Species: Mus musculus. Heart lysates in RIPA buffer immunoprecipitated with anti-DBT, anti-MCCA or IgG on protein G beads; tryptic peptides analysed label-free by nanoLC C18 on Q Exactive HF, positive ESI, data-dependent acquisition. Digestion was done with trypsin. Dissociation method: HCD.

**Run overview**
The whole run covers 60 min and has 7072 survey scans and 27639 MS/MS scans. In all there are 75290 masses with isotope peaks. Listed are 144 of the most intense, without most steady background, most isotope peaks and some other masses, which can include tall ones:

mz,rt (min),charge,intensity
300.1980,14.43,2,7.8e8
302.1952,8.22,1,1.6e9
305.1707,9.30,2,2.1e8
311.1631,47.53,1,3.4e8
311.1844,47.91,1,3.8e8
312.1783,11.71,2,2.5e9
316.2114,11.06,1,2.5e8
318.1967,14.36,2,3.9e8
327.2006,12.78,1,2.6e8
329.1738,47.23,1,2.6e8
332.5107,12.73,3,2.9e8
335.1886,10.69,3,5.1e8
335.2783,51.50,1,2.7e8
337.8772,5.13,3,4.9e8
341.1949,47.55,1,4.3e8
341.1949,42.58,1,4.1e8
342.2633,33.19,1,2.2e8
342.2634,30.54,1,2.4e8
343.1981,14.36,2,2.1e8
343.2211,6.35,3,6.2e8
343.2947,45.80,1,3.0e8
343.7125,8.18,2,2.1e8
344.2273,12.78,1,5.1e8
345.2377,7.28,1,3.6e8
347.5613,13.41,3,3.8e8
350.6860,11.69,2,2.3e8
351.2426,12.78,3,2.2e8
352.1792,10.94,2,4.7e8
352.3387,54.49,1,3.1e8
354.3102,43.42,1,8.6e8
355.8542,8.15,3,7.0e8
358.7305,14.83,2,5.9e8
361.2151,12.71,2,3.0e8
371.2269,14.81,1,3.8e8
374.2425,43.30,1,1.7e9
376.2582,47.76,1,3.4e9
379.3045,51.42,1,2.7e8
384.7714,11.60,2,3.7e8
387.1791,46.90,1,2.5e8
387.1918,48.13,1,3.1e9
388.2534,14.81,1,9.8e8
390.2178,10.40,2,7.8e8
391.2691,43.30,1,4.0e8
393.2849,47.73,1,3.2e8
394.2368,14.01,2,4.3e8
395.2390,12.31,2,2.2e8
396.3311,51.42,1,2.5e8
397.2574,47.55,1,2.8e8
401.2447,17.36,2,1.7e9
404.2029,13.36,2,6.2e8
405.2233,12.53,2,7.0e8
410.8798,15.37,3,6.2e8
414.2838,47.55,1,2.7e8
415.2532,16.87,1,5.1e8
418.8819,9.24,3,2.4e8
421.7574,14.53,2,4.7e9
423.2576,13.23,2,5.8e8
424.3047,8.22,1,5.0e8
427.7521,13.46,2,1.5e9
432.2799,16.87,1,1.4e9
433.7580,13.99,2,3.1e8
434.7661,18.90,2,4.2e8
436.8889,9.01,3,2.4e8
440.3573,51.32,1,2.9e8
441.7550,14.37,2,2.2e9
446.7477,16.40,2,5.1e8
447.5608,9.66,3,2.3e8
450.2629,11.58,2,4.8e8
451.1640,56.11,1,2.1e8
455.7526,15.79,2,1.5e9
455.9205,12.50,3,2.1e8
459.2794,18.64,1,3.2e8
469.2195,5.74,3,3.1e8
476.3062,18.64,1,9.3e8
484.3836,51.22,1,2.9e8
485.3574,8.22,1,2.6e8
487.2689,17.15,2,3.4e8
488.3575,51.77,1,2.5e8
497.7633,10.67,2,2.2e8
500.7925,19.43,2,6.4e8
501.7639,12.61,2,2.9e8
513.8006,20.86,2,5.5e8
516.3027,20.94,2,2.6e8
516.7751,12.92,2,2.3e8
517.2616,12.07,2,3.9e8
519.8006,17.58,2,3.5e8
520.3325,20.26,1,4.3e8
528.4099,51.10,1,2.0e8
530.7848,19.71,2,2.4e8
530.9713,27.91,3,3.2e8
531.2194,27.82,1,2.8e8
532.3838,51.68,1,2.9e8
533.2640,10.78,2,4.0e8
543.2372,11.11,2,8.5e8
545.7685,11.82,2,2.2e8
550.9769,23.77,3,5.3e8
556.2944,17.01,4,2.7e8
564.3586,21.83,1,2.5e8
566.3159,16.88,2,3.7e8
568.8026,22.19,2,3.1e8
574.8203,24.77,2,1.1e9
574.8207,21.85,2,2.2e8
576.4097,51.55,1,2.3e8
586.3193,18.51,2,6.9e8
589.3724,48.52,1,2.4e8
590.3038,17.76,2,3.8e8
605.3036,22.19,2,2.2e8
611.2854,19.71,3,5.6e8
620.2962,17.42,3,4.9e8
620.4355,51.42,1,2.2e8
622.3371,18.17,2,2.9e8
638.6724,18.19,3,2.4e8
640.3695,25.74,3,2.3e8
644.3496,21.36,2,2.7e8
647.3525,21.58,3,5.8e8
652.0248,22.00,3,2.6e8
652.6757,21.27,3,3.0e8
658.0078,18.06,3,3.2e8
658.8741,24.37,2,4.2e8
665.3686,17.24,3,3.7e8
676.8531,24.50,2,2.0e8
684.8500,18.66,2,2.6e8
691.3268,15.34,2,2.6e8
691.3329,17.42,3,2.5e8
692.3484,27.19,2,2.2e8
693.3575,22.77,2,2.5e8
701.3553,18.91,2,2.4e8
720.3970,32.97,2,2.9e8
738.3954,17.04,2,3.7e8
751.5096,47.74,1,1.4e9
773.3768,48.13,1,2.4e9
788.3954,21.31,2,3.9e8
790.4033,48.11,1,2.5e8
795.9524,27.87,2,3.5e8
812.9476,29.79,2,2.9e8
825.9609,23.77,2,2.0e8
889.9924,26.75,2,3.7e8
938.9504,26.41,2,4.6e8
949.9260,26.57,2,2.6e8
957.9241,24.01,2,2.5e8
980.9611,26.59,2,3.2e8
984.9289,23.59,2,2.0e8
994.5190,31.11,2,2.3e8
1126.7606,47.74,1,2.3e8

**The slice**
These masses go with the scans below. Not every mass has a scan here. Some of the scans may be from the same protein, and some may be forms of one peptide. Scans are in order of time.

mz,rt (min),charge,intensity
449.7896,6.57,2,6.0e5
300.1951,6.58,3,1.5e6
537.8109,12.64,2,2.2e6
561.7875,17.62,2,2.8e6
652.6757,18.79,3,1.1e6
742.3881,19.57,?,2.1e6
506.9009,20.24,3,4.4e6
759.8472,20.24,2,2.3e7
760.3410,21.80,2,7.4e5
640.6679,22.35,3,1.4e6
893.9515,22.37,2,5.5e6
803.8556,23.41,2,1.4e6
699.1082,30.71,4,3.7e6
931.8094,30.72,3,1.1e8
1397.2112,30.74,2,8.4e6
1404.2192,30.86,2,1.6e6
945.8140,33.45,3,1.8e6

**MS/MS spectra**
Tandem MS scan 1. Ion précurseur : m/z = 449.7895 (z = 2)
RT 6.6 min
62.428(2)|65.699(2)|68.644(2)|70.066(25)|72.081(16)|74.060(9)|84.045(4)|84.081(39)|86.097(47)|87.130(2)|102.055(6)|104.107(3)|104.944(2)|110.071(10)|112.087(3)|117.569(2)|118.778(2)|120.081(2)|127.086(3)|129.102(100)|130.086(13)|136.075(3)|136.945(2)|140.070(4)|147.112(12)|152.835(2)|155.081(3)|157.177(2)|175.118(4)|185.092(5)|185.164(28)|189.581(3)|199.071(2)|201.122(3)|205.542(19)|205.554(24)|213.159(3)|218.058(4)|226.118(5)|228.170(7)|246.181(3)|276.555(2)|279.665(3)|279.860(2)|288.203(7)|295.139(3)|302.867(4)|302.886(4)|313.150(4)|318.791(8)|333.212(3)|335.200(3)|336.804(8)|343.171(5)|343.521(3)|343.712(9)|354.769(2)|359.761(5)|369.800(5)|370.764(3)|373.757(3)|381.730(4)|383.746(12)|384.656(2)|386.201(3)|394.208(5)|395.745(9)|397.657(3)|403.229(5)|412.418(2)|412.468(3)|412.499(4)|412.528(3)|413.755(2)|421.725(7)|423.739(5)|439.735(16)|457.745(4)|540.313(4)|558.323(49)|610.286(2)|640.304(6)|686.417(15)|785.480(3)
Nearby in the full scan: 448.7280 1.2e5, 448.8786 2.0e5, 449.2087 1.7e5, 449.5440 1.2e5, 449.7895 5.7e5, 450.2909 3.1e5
Candidate peptides: {"LVKPGASVK": "probable, 95%"}
Assignments: [(129.10, "y_1-H2O"), (558.32, "y_6"), (86.10, "Imm-L/I"), (84.08, "Imm-K-NH3"), (185.16, "a_2"), (70.07, "Imm-P"), (72.08, "Imm-V"), (686.42, "y_7"), (130.09, "y_1-NH3"), (147.11, "y_1"), (343.71, "y_7^2"), (228.17, "y_2-H2O"), (226.12, "int(PGA)"), (540.31, "y_6-H2O"), (313.15, "int(PGAS)"), (333.21, "y_3"), (785.48, "y_8"), (279.67, "y_6^2"), (213.16, "b_2"), (246.18, "y_2"), (335.20, "y_7-NH3^2")]

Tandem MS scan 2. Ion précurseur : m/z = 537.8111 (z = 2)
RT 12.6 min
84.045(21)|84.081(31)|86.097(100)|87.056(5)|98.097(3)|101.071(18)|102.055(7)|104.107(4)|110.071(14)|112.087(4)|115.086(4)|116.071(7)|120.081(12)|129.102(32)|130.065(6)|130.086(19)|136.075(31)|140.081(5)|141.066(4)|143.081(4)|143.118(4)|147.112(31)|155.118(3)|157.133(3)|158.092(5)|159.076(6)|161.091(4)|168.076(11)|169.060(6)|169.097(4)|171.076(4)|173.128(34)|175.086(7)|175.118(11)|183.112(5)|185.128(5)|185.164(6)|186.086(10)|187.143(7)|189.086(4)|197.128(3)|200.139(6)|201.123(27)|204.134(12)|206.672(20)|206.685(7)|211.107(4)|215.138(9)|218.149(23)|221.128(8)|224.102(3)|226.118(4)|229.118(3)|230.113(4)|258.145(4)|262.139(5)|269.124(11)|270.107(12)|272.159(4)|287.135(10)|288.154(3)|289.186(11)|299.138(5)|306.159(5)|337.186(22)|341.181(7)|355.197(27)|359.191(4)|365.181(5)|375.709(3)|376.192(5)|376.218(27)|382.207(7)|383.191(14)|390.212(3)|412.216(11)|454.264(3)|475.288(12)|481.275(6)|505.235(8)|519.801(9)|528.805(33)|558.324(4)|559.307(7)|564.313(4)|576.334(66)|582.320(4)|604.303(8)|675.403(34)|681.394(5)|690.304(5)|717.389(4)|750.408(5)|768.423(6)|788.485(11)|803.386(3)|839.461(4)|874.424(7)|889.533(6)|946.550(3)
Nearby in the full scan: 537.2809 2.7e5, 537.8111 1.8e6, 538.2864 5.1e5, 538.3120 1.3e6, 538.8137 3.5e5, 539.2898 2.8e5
Candidate peptides: {"QGTLVTVSAAK": "secure, 99%"}
Assignments: [(86.10, "Imm-L/I"), (576.33, "y_6"), (675.40, "y_7"), (528.81, "prec-H2O^2"), (129.10, "y_1-H2O"), (84.08, "Imm-K-NH3"), (147.11, "y_1"), (201.12, "y_2-NH3"), (376.22, "y_4"), (218.15, "y_2"), (84.05, "Imm-Q-NH3"), (130.09, "y_1-NH3"), (101.07, "a_1"), (383.19, "b_4-NH3"), (475.29, "y_5"), (270.11, "b_3-NH3"), (269.12, "b_3-H2O"), (788.49, "y_8"), (168.08, "b_2-H2O"), (289.19, "y_3"), (287.14, "b_3"), (186.09, "b_2"), (215.14, "int(TL)"), (559.31, "y_6-NH3"), (187.14, "int(TL-CO)"), (382.21, "b_4-H2O"), (889.53, "y_9"), (200.14, "y_2-H2O"), (159.08, "int(GT)"), (481.28, "b_5-H2O"), (768.42, "b_8-H2O"), (169.06, "b_2-NH3"), (158.09, "a_2"), (681.39, "b_7-H2O"), (558.32, "y_6-H2O"), (582.32, "b_6-H2O"), (141.07, "int(GT-H2O)"), (258.15, "int(VSA)"), (143.08, "int(AA)"), (272.16, "y_3-NH3"), (230.11, "int(SAA)"), (839.46, "b_9-H2O"), (359.19, "y_4-NH3"), (115.09, "int(AA-CO)"), (946.55, "y_10"), (288.15, "int(TVS)"), (197.13, "int(TL-H2O)")]

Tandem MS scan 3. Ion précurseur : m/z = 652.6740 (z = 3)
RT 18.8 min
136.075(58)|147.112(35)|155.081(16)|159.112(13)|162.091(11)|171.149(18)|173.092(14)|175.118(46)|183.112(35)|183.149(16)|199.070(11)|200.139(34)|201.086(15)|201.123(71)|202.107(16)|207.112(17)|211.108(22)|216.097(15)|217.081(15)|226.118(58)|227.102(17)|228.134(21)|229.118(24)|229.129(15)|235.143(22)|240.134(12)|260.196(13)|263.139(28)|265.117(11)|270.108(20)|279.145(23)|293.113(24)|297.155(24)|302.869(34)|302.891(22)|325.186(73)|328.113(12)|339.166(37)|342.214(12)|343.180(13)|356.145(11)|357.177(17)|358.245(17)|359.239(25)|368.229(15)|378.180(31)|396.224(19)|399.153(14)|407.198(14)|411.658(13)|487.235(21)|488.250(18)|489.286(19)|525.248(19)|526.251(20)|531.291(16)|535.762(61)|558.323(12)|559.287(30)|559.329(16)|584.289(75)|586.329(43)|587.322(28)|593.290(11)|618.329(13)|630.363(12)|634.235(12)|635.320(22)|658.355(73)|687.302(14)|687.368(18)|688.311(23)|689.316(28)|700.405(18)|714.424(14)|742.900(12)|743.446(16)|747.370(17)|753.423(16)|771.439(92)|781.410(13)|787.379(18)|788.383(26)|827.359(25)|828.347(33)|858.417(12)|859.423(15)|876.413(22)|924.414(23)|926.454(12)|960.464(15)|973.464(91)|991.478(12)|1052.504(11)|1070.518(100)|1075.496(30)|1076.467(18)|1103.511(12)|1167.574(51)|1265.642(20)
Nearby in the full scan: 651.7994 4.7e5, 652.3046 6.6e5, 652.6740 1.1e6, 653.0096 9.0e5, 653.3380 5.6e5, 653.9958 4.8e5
Candidate peptides: {"APQVYVLPPPEEEMTKK": "uncertain, 40%", "APQVYVLPPPAEEM[Oxidation]TK[Acetyl]K": "outside chance, 15%"}
Assignments for the first candidate: [(1070.52, "y_9-H2O"), (771.44, "b_7"), (973.46, "y_8-H2O"), (584.29, "y_10-H2O^2"), (658.36, "b_6"), (325.19, "int(PQV)"), (535.76, "y_9-H2O^2"), (136.08, "Imm-Y"), (1167.57, "y_10-H2O"), (147.11, "y_1"), (559.29, "b_5"), (587.32, "int(PQVYV)"), (297.16, "b_3"), (279.15, "b_3-H2O"), (876.41, "y_7-H2O"), (487.24, "y_8-H2O^2"), (489.29, "y_4-H2O"), (396.22, "b_4"), (700.41, "int(PQVYVL)"), (488.25, "int(PQVY)"), (358.25, "y_3-H2O"), (747.37, "y_6-H2O"), (743.45, "a_7"), (531.29, "a_5"), (753.42, "b_7-H2O"), (368.23, "a_4"), (618.33, "y_5-H2O"), (991.48, "y_8"), (630.36, "a_6"), (356.15, "int(PEE)"), (593.29, "y_10^2")]

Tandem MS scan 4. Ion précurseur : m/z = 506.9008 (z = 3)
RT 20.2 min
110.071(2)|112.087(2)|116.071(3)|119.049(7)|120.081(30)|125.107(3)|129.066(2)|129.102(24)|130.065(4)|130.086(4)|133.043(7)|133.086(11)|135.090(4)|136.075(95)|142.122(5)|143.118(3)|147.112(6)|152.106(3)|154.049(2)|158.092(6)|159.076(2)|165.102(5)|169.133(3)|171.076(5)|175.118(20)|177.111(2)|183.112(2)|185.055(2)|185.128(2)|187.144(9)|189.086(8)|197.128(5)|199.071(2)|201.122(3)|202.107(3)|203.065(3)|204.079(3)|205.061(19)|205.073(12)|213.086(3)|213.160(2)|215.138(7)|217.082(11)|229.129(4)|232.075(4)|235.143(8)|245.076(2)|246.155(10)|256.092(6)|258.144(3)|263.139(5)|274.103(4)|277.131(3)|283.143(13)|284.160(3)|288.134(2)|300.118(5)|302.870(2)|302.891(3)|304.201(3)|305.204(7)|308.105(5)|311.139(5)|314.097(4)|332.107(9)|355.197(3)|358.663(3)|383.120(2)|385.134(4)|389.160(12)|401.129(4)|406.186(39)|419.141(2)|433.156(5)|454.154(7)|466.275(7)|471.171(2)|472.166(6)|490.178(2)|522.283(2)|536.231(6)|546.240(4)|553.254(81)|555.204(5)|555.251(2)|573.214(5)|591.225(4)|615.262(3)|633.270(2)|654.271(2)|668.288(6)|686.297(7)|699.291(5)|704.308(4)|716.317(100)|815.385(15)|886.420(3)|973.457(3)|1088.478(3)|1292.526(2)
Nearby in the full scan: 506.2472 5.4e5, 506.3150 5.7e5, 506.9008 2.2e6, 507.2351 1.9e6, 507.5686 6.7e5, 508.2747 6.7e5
Candidate peptides: {"LTSEDSAVYFC[Carbamidomethyl]AR": "secure, 99%"}
Assignments: [(716.32, "y_5"), (136.08, "Imm-Y"), (553.25, "y_4"), (406.19, "y_3"), (120.08, "Imm-F"), (175.12, "y_1"), (815.39, "y_6"), (283.14, "int(YF-CO)"), (389.16, "y_3-NH3"), (217.08, "int(SE)"), (246.16, "y_2"), (187.14, "a_2"), (332.11, "int(SED)"), (235.14, "int(VY-CO)"), (189.09, "int(TS)"), (686.30, "b_7-H2O"), (215.14, "b_2"), (133.04, "Imm-C(cam)"), (536.23, "y_4-NH3"), (158.09, "y_1-NH3"), (256.09, "int(DSA-H2O)"), (171.08, "int(TS-H2O)"), (311.14, "int(YF)"), (433.16, "int(TSED)"), (699.29, "y_5-NH3"), (263.14, "int(VY)"), (308.11, "int(FC[Carbamidomethyl])"), (197.13, "b_2-H2O"), (232.08, "int(C[Carbamidomethyl]A)"), (314.10, "int(SED-H2O)"), (704.31, "b_7"), (229.13, "y_2-NH3"), (546.24, "b_5"), (274.10, "int(DSA)"), (258.14, "int(SAV)"), (1088.48, "y_9"), (615.26, "b_6-H2O"), (973.46, "y_8"), (204.08, "int(C[Carbamidomethyl]A-CO)"), (886.42, "y_7"), (284.16, "b_3-H2O"), (203.07, "int(DS)"), (358.66, "y_5^2"), (277.13, "y_4^2"), (419.14, "int(SEDS)"), (112.09, "Imm-R-NH3"), (633.27, "b_6"), (245.08, "int(ED)"), (471.17, "int(YFC[Carbamidomethyl])"), (159.08, "int(SA)"), (199.07, "int(SE-H2O)"), (185.06, "int(DS-H2O)")]

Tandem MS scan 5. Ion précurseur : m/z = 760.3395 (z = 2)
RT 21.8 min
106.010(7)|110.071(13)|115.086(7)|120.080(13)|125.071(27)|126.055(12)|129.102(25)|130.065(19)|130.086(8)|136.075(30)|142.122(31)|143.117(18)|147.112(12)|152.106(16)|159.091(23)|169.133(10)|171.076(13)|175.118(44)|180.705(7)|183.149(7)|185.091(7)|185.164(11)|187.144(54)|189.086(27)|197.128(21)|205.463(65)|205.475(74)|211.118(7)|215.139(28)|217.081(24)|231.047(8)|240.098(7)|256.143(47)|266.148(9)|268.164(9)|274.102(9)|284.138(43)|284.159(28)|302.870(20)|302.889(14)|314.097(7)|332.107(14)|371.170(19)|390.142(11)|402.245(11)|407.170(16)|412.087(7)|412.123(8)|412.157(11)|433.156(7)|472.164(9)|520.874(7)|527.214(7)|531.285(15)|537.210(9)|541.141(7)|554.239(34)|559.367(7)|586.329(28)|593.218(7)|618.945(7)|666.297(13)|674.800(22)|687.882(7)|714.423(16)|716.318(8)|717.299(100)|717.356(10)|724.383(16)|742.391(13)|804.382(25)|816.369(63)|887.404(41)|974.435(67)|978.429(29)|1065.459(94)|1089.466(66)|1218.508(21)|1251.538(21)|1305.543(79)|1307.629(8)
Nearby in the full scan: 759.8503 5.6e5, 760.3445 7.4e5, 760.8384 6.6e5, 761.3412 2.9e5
Candidate peptides: unknown

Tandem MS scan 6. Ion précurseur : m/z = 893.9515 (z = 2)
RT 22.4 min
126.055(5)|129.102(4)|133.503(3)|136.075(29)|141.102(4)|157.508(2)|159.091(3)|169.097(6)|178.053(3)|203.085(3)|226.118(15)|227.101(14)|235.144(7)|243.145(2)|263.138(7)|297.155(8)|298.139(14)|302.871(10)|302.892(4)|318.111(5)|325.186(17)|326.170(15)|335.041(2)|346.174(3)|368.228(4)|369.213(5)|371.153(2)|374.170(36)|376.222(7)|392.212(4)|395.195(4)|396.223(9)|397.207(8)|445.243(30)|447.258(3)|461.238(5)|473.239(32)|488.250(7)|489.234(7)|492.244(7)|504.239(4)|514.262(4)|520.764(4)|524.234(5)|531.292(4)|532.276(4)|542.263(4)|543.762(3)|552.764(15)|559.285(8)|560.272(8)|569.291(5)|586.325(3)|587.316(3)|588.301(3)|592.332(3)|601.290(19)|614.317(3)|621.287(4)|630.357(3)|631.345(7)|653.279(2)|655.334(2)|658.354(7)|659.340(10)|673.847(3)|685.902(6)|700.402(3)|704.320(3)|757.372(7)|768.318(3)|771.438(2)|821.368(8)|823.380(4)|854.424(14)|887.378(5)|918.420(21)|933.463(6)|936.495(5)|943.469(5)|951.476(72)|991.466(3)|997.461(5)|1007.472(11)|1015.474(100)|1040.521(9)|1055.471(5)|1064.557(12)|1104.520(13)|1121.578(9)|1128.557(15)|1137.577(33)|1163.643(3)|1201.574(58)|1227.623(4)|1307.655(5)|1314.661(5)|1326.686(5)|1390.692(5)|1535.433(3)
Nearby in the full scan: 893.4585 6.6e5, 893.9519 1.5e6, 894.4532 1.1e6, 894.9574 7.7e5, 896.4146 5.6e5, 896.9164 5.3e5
Candidate peptides: {"APQ[Deamidated]VYVLPPPAEEM[Oxidation]TK": "uncertain, 55%", "APQVYVLPPPAEEM[Oxidation]TK at M+1": "uncertain, 45%"}
Assignments for the first candidate: [(1015.47, "y_9"), (951.48, "y_9-CH4SO"), (136.08, "Imm-Y"), (918.42, "y_8"), (1128.56, "y_10"), (326.17, "int(PQ[Deamidated]V)"), (298.14, "b_3"), (854.42, "y_8-CH4SO"), (1064.56, "y_10-CH4SO"), (659.34, "b_6"), (560.27, "b_5"), (397.21, "b_4"), (821.37, "y_7"), (489.23, "int(PQ[Deamidated]VY)"), (631.35, "a_6"), (376.22, "int(YVL)"), (492.24, "int(PPPAE)"), (757.37, "y_7-CH4SO"), (169.10, "b_2"), (524.23, "y_4"), (369.21, "a_4"), (1326.69, "y_12-CH4SO"), (1390.69, "y_12"), (997.46, "y_9-H2O"), (532.28, "a_5"), (129.10, "y_1-H2O"), (621.29, "int(PPPAEE)"), (542.26, "b_5-H2O"), (395.20, "y_3"), (141.10, "a_2"), (1227.62, "y_11"), (588.30, "int(PQ[Deamidated]VYV)"), (614.32, "y_11^2"), (653.28, "y_5")]

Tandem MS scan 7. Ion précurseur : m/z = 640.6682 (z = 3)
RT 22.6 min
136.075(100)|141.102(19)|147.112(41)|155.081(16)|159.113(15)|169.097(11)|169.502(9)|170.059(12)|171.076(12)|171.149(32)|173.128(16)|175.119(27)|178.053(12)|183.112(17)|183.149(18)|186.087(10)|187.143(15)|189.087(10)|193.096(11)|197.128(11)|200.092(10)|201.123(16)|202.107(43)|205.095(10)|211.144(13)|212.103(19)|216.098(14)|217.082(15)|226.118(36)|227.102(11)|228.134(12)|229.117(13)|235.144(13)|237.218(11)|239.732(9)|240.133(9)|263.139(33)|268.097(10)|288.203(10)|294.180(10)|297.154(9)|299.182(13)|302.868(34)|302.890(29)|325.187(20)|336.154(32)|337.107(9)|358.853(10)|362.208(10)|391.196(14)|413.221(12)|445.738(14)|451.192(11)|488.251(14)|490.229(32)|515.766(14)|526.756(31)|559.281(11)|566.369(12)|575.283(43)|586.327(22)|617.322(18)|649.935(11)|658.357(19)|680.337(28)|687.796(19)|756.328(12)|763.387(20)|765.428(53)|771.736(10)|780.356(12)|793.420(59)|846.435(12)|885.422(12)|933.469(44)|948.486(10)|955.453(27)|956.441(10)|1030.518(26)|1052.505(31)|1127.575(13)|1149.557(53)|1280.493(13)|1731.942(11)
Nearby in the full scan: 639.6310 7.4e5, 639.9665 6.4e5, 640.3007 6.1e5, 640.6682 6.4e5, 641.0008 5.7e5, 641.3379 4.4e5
Candidate peptides: {"APQVYVLPPPAEEMTKK + a sodium ion in place of a proton (+21.982 Da) (site open)": "probable, 90%"}
Assignments: [(136.08, "Imm-Y"), (1149.56, "y_10"), (575.28, "y_10^2"), (147.11, "y_1"), (490.23, "int(EMTK)"), (526.76, "y_9^2"), (1052.51, "y_9"), (955.45, "y_8"), (325.19, "int(PQV)"), (141.10, "a_2"), (658.36, "b_6"), (488.25, "int(PQVY)"), (391.20, "int(QVY)"), (169.10, "b_2"), (362.21, "int(VYV)"), (297.15, "b_3")]

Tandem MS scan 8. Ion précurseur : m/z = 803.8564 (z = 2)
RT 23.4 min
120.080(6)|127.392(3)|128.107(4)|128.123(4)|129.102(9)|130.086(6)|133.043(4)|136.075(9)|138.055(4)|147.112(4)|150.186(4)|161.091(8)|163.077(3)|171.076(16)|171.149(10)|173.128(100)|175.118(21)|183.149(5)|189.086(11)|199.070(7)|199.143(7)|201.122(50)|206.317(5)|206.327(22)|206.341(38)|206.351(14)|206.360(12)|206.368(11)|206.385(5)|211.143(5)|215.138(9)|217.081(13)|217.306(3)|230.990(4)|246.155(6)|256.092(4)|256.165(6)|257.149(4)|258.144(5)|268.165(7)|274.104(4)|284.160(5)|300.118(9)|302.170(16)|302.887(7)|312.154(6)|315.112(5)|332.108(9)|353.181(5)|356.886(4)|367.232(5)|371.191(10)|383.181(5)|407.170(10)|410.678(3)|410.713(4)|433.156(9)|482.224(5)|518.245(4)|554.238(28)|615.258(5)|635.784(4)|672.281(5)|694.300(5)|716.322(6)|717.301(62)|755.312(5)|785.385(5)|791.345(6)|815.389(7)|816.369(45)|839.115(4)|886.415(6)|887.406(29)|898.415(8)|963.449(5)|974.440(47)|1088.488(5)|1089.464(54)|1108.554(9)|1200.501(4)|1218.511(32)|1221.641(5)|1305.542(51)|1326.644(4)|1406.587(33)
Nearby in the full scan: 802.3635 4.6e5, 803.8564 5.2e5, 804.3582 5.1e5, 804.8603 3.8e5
Candidate peptides: unidentified

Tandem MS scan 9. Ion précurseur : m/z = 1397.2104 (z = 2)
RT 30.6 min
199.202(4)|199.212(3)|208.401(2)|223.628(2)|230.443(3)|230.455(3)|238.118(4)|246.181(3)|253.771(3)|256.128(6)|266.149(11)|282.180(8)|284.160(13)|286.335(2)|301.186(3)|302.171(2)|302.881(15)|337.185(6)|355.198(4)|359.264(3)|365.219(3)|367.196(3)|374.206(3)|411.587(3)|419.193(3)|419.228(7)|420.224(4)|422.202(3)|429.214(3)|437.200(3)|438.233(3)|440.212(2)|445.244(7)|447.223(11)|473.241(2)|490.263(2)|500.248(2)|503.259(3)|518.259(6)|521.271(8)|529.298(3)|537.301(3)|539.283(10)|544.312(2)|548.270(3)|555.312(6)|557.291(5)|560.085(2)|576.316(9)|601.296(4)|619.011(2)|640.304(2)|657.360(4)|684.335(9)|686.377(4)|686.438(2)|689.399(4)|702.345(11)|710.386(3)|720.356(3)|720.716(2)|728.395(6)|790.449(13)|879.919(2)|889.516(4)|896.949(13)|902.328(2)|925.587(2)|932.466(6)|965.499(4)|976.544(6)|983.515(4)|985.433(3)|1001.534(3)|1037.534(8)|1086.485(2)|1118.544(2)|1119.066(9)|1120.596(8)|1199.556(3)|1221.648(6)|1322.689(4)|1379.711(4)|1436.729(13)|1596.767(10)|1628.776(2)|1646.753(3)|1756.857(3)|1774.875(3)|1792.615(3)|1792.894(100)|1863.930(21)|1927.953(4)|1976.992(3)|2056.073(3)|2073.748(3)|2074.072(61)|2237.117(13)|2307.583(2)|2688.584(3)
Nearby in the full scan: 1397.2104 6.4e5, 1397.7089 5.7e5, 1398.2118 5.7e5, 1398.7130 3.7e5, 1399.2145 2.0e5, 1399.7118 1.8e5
Candidate peptides: {"TTAPSVYPLAPVC[Carbamidomethyl]GGTTGSSVTLGC[Carbamidomethyl]LVK": "secure, 99%"}
Assignments: [(1792.89, "y_18"), (2074.07, "y_21"), (1863.93, "y_19"), (284.16, "int(PSV)"), (2237.12, "y_22"), (790.45, "y_7"), (1436.73, "y_15"), (896.95, "y_18^2"), (447.22, "int(PSVY)"), (266.15, "int(PSV-H2O)"), (702.35, "b_7-H2O"), (1596.77, "y_16"), (539.28, "b_6-H2O"), (576.32, "y_5"), (1119.07, "y_22^2"), (1037.53, "y_21^2"), (282.18, "int(PLA)"), (1120.60, "y_11"), (445.24, "int(YPLA)"), (932.47, "y_19^2"), (976.54, "y_9"), (1221.65, "y_12"), (256.13, "b_3-H2O"), (557.29, "b_6"), (657.36, "int(PSVYPL)"), (1379.71, "y_14"), (983.52, "b_10-H2O"), (1322.69, "y_13"), (889.52, "y_8"), (689.40, "y_6"), (355.20, "int(APSV)"), (374.21, "int(YPL)"), (2056.07, "y_21-H2O"), (1001.53, "b_10"), (246.18, "y_2"), (720.36, "b_7"), (1774.88, "y_18-H2O"), (359.26, "y_3"), (529.30, "a_6"), (1976.99, "y_20"), (440.21, "b_5-H2O")]

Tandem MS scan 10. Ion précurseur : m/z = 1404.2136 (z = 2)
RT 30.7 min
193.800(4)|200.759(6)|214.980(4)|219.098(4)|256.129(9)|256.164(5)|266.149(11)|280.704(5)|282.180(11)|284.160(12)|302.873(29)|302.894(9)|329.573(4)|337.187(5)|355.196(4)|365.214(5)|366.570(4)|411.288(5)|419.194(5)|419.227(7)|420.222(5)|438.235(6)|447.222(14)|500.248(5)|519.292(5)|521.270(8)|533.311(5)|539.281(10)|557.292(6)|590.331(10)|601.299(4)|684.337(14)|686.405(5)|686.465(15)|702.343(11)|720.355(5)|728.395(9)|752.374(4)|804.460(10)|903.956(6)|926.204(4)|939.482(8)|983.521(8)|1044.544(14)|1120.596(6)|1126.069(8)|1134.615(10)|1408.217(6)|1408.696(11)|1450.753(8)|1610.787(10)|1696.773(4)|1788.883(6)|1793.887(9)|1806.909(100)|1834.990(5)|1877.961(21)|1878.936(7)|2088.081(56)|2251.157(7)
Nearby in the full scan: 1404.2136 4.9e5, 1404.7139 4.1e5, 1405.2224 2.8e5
Candidate peptides: {"TTAPSVYPLAPVC[Carbamidomethyl]GGTTGSSVTLGC[Propionamide]LVK": "uncertain, 40%"}
Assignments: [(1806.91, "y_18"), (2088.08, "y_21"), (1877.96, "y_19"), (1044.54, "y_21^2"), (447.22, "int(PSVY)"), (284.16, "int(PSV)"), (702.34, "b_7-H2O"), (266.15, "int(PSV-H2O)"), (282.18, "int(PLA)"), (539.28, "b_6-H2O"), (1610.79, "y_16"), (1134.62, "y_11"), (590.33, "y_5"), (804.46, "y_7"), (256.13, "b_3-H2O"), (1450.75, "y_15"), (983.52, "b_10-H2O"), (1126.07, "y_22^2"), (939.48, "y_19^2"), (2251.16, "y_22"), (557.29, "b_6"), (1788.88, "y_18-H2O"), (903.96, "y_18^2"), (720.36, "b_7"), (533.31, "y_4"), (355.20, "int(APSV)")]

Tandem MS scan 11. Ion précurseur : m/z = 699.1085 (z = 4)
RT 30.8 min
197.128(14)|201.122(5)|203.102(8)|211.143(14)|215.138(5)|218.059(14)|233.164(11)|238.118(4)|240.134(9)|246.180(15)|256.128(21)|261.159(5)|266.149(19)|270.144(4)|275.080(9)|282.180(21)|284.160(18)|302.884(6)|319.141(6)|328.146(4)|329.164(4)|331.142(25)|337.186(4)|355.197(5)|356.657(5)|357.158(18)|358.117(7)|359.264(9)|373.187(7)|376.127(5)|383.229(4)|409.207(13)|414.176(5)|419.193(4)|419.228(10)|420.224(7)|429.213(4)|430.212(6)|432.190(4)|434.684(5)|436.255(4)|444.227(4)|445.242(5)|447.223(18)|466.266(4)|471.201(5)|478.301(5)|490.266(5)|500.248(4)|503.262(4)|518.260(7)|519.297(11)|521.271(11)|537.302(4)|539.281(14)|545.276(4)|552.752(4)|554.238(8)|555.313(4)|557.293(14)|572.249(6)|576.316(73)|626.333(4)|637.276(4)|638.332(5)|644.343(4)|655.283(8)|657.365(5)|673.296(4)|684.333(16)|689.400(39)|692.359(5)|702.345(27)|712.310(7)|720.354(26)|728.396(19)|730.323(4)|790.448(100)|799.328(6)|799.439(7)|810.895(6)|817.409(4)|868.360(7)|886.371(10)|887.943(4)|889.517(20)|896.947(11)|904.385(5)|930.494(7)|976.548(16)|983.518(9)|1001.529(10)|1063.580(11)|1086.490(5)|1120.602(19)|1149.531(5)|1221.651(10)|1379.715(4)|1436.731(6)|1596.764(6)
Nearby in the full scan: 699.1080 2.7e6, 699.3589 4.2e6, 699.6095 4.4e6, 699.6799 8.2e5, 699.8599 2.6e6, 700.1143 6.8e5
The same neutral mass as scan 9, at another charge and at about the same time. Recurring here: scan 9's y_8, y_9, y_11, y_12, y_14, y_15, y_16 and y_18^2.
Candidate peptides: {"TTAPSVYPLAPVC[Carbamidomethyl]GGTTGSSVTLGC[Carbamidomethyl]LVK": "secure, 99%"}
Assignments: [(790.45, "y_7"), (576.32, "y_5"), (689.40, "y_6"), (702.35, "b_7-H2O"), (720.35, "b_7"), (331.14, "int(LGC[Carbamidomethyl])"), (282.18, "int(PLA)"), (256.13, "b_3-H2O"), (889.52, "y_8"), (1120.60, "y_11"), (266.15, "int(PSV-H2O)"), (447.22, "int(PSVY)"), (357.16, "int(PVC[Carbamidomethyl])"), (284.16, "int(PSV)"), (976.55, "y_9"), (246.18, "y_2"), (557.29, "b_6"), (211.14, "int(PL)"), (539.28, "b_6-H2O"), (218.06, "int(C[Carbamidomethyl]G)"), (197.13, "int(PV)"), (519.30, "y_4"), (896.95, "y_18^2"), (1063.58, "y_10"), (1221.65, "y_12"), (1001.53, "b_10"), (359.26, "y_3"), (275.08, "int(C[Carbamidomethyl]GG)"), (983.52, "b_10-H2O"), (203.10, "b_2"), (373.19, "int(C[Carbamidomethyl]LV)"), (930.49, "b_9"), (430.21, "int(GC[Carbamidomethyl]LV)"), (1596.76, "y_16"), (1436.73, "y_15"), (572.25, "int(PVC[Carbamidomethyl]GGT)"), (478.30, "int(PLAPV)"), (201.12, "int(VT)"), (445.24, "int(YPLA)"), (215.14, "int(TL)"), (376.13, "int(C[Carbamidomethyl]GGT)"), (471.20, "int(PVC[Carbamidomethyl]GG)"), (692.36, "a_7"), (638.33, "int(PLAPVC[Carbamidomethyl])"), (355.20, "int(APSV)"), (887.94, "y_18-H2O^2"), (270.14, "int(TAP)"), (436.26, "y_8-H2O^2"), (1379.72, "y_14"), (817.41, "b_8"), (432.19, "int(TLGC[Carbamidomethyl])"), (444.23, "int(LGC[Carbamidomethyl]L)")]

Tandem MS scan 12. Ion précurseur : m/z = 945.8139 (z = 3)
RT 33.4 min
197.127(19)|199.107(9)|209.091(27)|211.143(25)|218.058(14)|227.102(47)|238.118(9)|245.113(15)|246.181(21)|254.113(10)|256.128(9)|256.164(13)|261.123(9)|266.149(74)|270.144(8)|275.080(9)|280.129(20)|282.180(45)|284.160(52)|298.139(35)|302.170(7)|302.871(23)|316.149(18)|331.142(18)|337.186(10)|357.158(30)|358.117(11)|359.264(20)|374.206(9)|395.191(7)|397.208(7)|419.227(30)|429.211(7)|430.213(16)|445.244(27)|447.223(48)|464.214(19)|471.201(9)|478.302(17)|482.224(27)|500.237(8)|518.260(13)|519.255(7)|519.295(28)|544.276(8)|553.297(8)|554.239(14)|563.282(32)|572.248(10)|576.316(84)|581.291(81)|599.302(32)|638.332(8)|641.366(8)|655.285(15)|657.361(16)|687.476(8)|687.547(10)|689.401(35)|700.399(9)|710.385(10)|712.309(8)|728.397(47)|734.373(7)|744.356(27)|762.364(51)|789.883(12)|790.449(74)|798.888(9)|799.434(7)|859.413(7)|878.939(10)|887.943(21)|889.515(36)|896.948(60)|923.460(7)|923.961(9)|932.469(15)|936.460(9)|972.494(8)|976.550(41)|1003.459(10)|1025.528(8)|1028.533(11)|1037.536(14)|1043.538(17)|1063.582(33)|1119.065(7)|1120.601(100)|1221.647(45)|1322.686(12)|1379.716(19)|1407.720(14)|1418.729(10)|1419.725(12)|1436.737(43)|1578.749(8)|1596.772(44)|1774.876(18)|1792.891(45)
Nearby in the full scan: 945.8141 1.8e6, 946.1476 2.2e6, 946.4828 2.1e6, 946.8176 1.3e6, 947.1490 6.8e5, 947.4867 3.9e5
Relative to scan 9, this peptide measures about 42.01 Da heavier. Shared peaks include that scan's y_14, y_15, y_16, y_18, y_18^2, y_19^2, y_21^2 and y_22^2. Moved by the same mass: scan 9's b_6 to 599.30, b_7 to 762.36, b_10 to 1043.54.
Candidate peptides: {"[Acetyl]-TTAPSVYPLAPVC[Carbamidomethyl]GGTTGSSVTLGC[Carbamidomethyl]LVK": "uncertain, 60%"}
Assignments: [(1120.60, "y_11"), (576.32, "y_5"), (581.29, "b_6-H2O"), (790.45, "y_7"), (266.15, "int(PSV-H2O)"), (896.95, "y_18^2"), (284.16, "int(PSV)"), (762.36, "b_7"), (447.22, "int(PSVY)"), (227.10, "b_2-H2O"), (282.18, "int(PLA)"), (1792.89, "y_18"), (1221.65, "y_12"), (1596.77, "y_16"), (1436.74, "y_15"), (976.55, "y_9"), (889.52, "y_8"), (298.14, "b_3-H2O"), (689.40, "y_6"), (1063.58, "y_10"), (599.30, "b_6"), (357.16, "int(PVC[Carbamidomethyl])"), (519.30, "y_4"), (744.36, "b_7-H2O"), (482.22, "b_5-H2O"), (445.24, "int(YPLA)"), (211.14, "int(PL)"), (246.18, "y_2"), (887.94, "y_18-H2O^2"), (359.26, "y_3"), (1379.72, "y_14"), (197.13, "int(PV)"), (316.15, "b_3"), (331.14, "int(LGC[Carbamidomethyl])"), (1774.88, "y_18-H2O"), (1043.54, "b_10"), (478.30, "int(PLAPV)"), (657.36, "int(PSVYPL)"), (430.21, "int(GC[Carbamidomethyl]LV)"), (932.47, "y_19^2"), (245.11, "b_2"), (218.06, "int(C[Carbamidomethyl]G)"), (1037.54, "y_21^2"), (1322.69, "y_13"), (789.88, "y_16-H2O^2"), (1419.73, "y_15-H2O M+1"), (1028.53, "y_21-H2O^2"), (1418.73, "y_15-H2O"), (572.25, "int(PVC[Carbamidomethyl]GGT)"), (238.12, "int(APS-H2O)"), (261.12, "int(YP)"), (275.08, "int(C[Carbamidomethyl]GG)"), (471.20, "int(PVC[Carbamidomethyl]GG)"), (798.89, "y_16^2"), (256.13, "int(APS)"), (923.96, "y_19-NH3^2"), (374.21, "int(YPL)"), (1578.75, "y_16-H2O"), (972.49, "b_9"), (1025.53, "b_10-H2O"), (638.33, "int(PLAPVC[Carbamidomethyl])"), (544.28, "int(PSVYP)"), (270.14, "int(TAP)"), (500.24, "b_5"), (395.19, "b_4-H2O"), (1119.07, "y_22^2"), (859.41, "b_8"), (734.37, "a_7"), (923.46, "y_19-H2O^2")]

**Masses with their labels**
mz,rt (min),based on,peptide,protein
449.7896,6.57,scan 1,LVKPGASVK,Ig-like domain-containing protein (Q9D8L4) (or a close relative)
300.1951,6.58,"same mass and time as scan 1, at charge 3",LVKPGASVK,Ig-like domain-containing protein (Q9D8L4) (or a close relative)
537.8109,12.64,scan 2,QGTLVTVSAAK,Ig-like domain-containing protein (Q9D8L4)
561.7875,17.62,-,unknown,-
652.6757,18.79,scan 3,APQVYVLPPPEEEMTKK (only a guess),"Ighg2a (or a close relative), if the peptide is right"
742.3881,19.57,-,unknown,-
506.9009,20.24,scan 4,LTSEDSAVYFC[Carbamidomethyl]AR,Ig-like domain-containing protein (Q9D8L4) (or a close relative)
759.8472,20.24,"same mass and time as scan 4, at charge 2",LTSEDSAVYFC[Carbamidomethyl]AR,Ig-like domain-containing protein (Q9D8L4) (or a close relative)
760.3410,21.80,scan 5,unknown,-
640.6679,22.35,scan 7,APQVYVLPPPAEEMTKK + a sodium ion in place of a proton (+21.982 Da) (site open),Ig-like domain-containing protein (Q9D8L4)
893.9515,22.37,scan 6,APQ[Deamidated]VYVLPPPAEEM[Oxidation]TK (uncertain),Ig-like domain-containing protein (Q9D8L4)
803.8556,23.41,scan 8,unknown,-
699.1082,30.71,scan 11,TTAPSVYPLAPVC[Carbamidomethyl]GGTTGSSVTLGC[Carbamidomethyl]LVK,Ig-like domain-containing protein (Q9D8L4)
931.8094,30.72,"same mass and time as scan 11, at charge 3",TTAPSVYPLAPVC[Carbamidomethyl]GGTTGSSVTLGC[Carbamidomethyl]LVK,Ig-like domain-containing protein (Q9D8L4)
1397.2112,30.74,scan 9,TTAPSVYPLAPVC[Carbamidomethyl]GGTTGSSVTLGC[Carbamidomethyl]LVK,Ig-like domain-containing protein (Q9D8L4)
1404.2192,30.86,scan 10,TTAPSVYPLAPVC[Carbamidomethyl]GGTTGSSVTLGC[Propionamide]LVK (only a guess),"Ig-like domain-containing protein (Q9D8L4), if the peptide is right"
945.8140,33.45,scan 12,[Acetyl]-TTAPSVYPLAPVC[Carbamidomethyl]GGTTGSSVTLGC[Carbamidomethyl]LVK (uncertain),"Ig-like domain-containing protein (Q9D8L4), if the peptide is right"

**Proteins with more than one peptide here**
- Scans 1, 2, 4, 6, 7, 9 and 11: 6 peptides of Ig-like domain-containing protein (Q9D8L4). These scans cover residues 30-38, 105-117, 130-168 and 371-387 of its 473 residues. 2 of the peptides could also come from a close relative. Scans 10 and 12 may belong here too.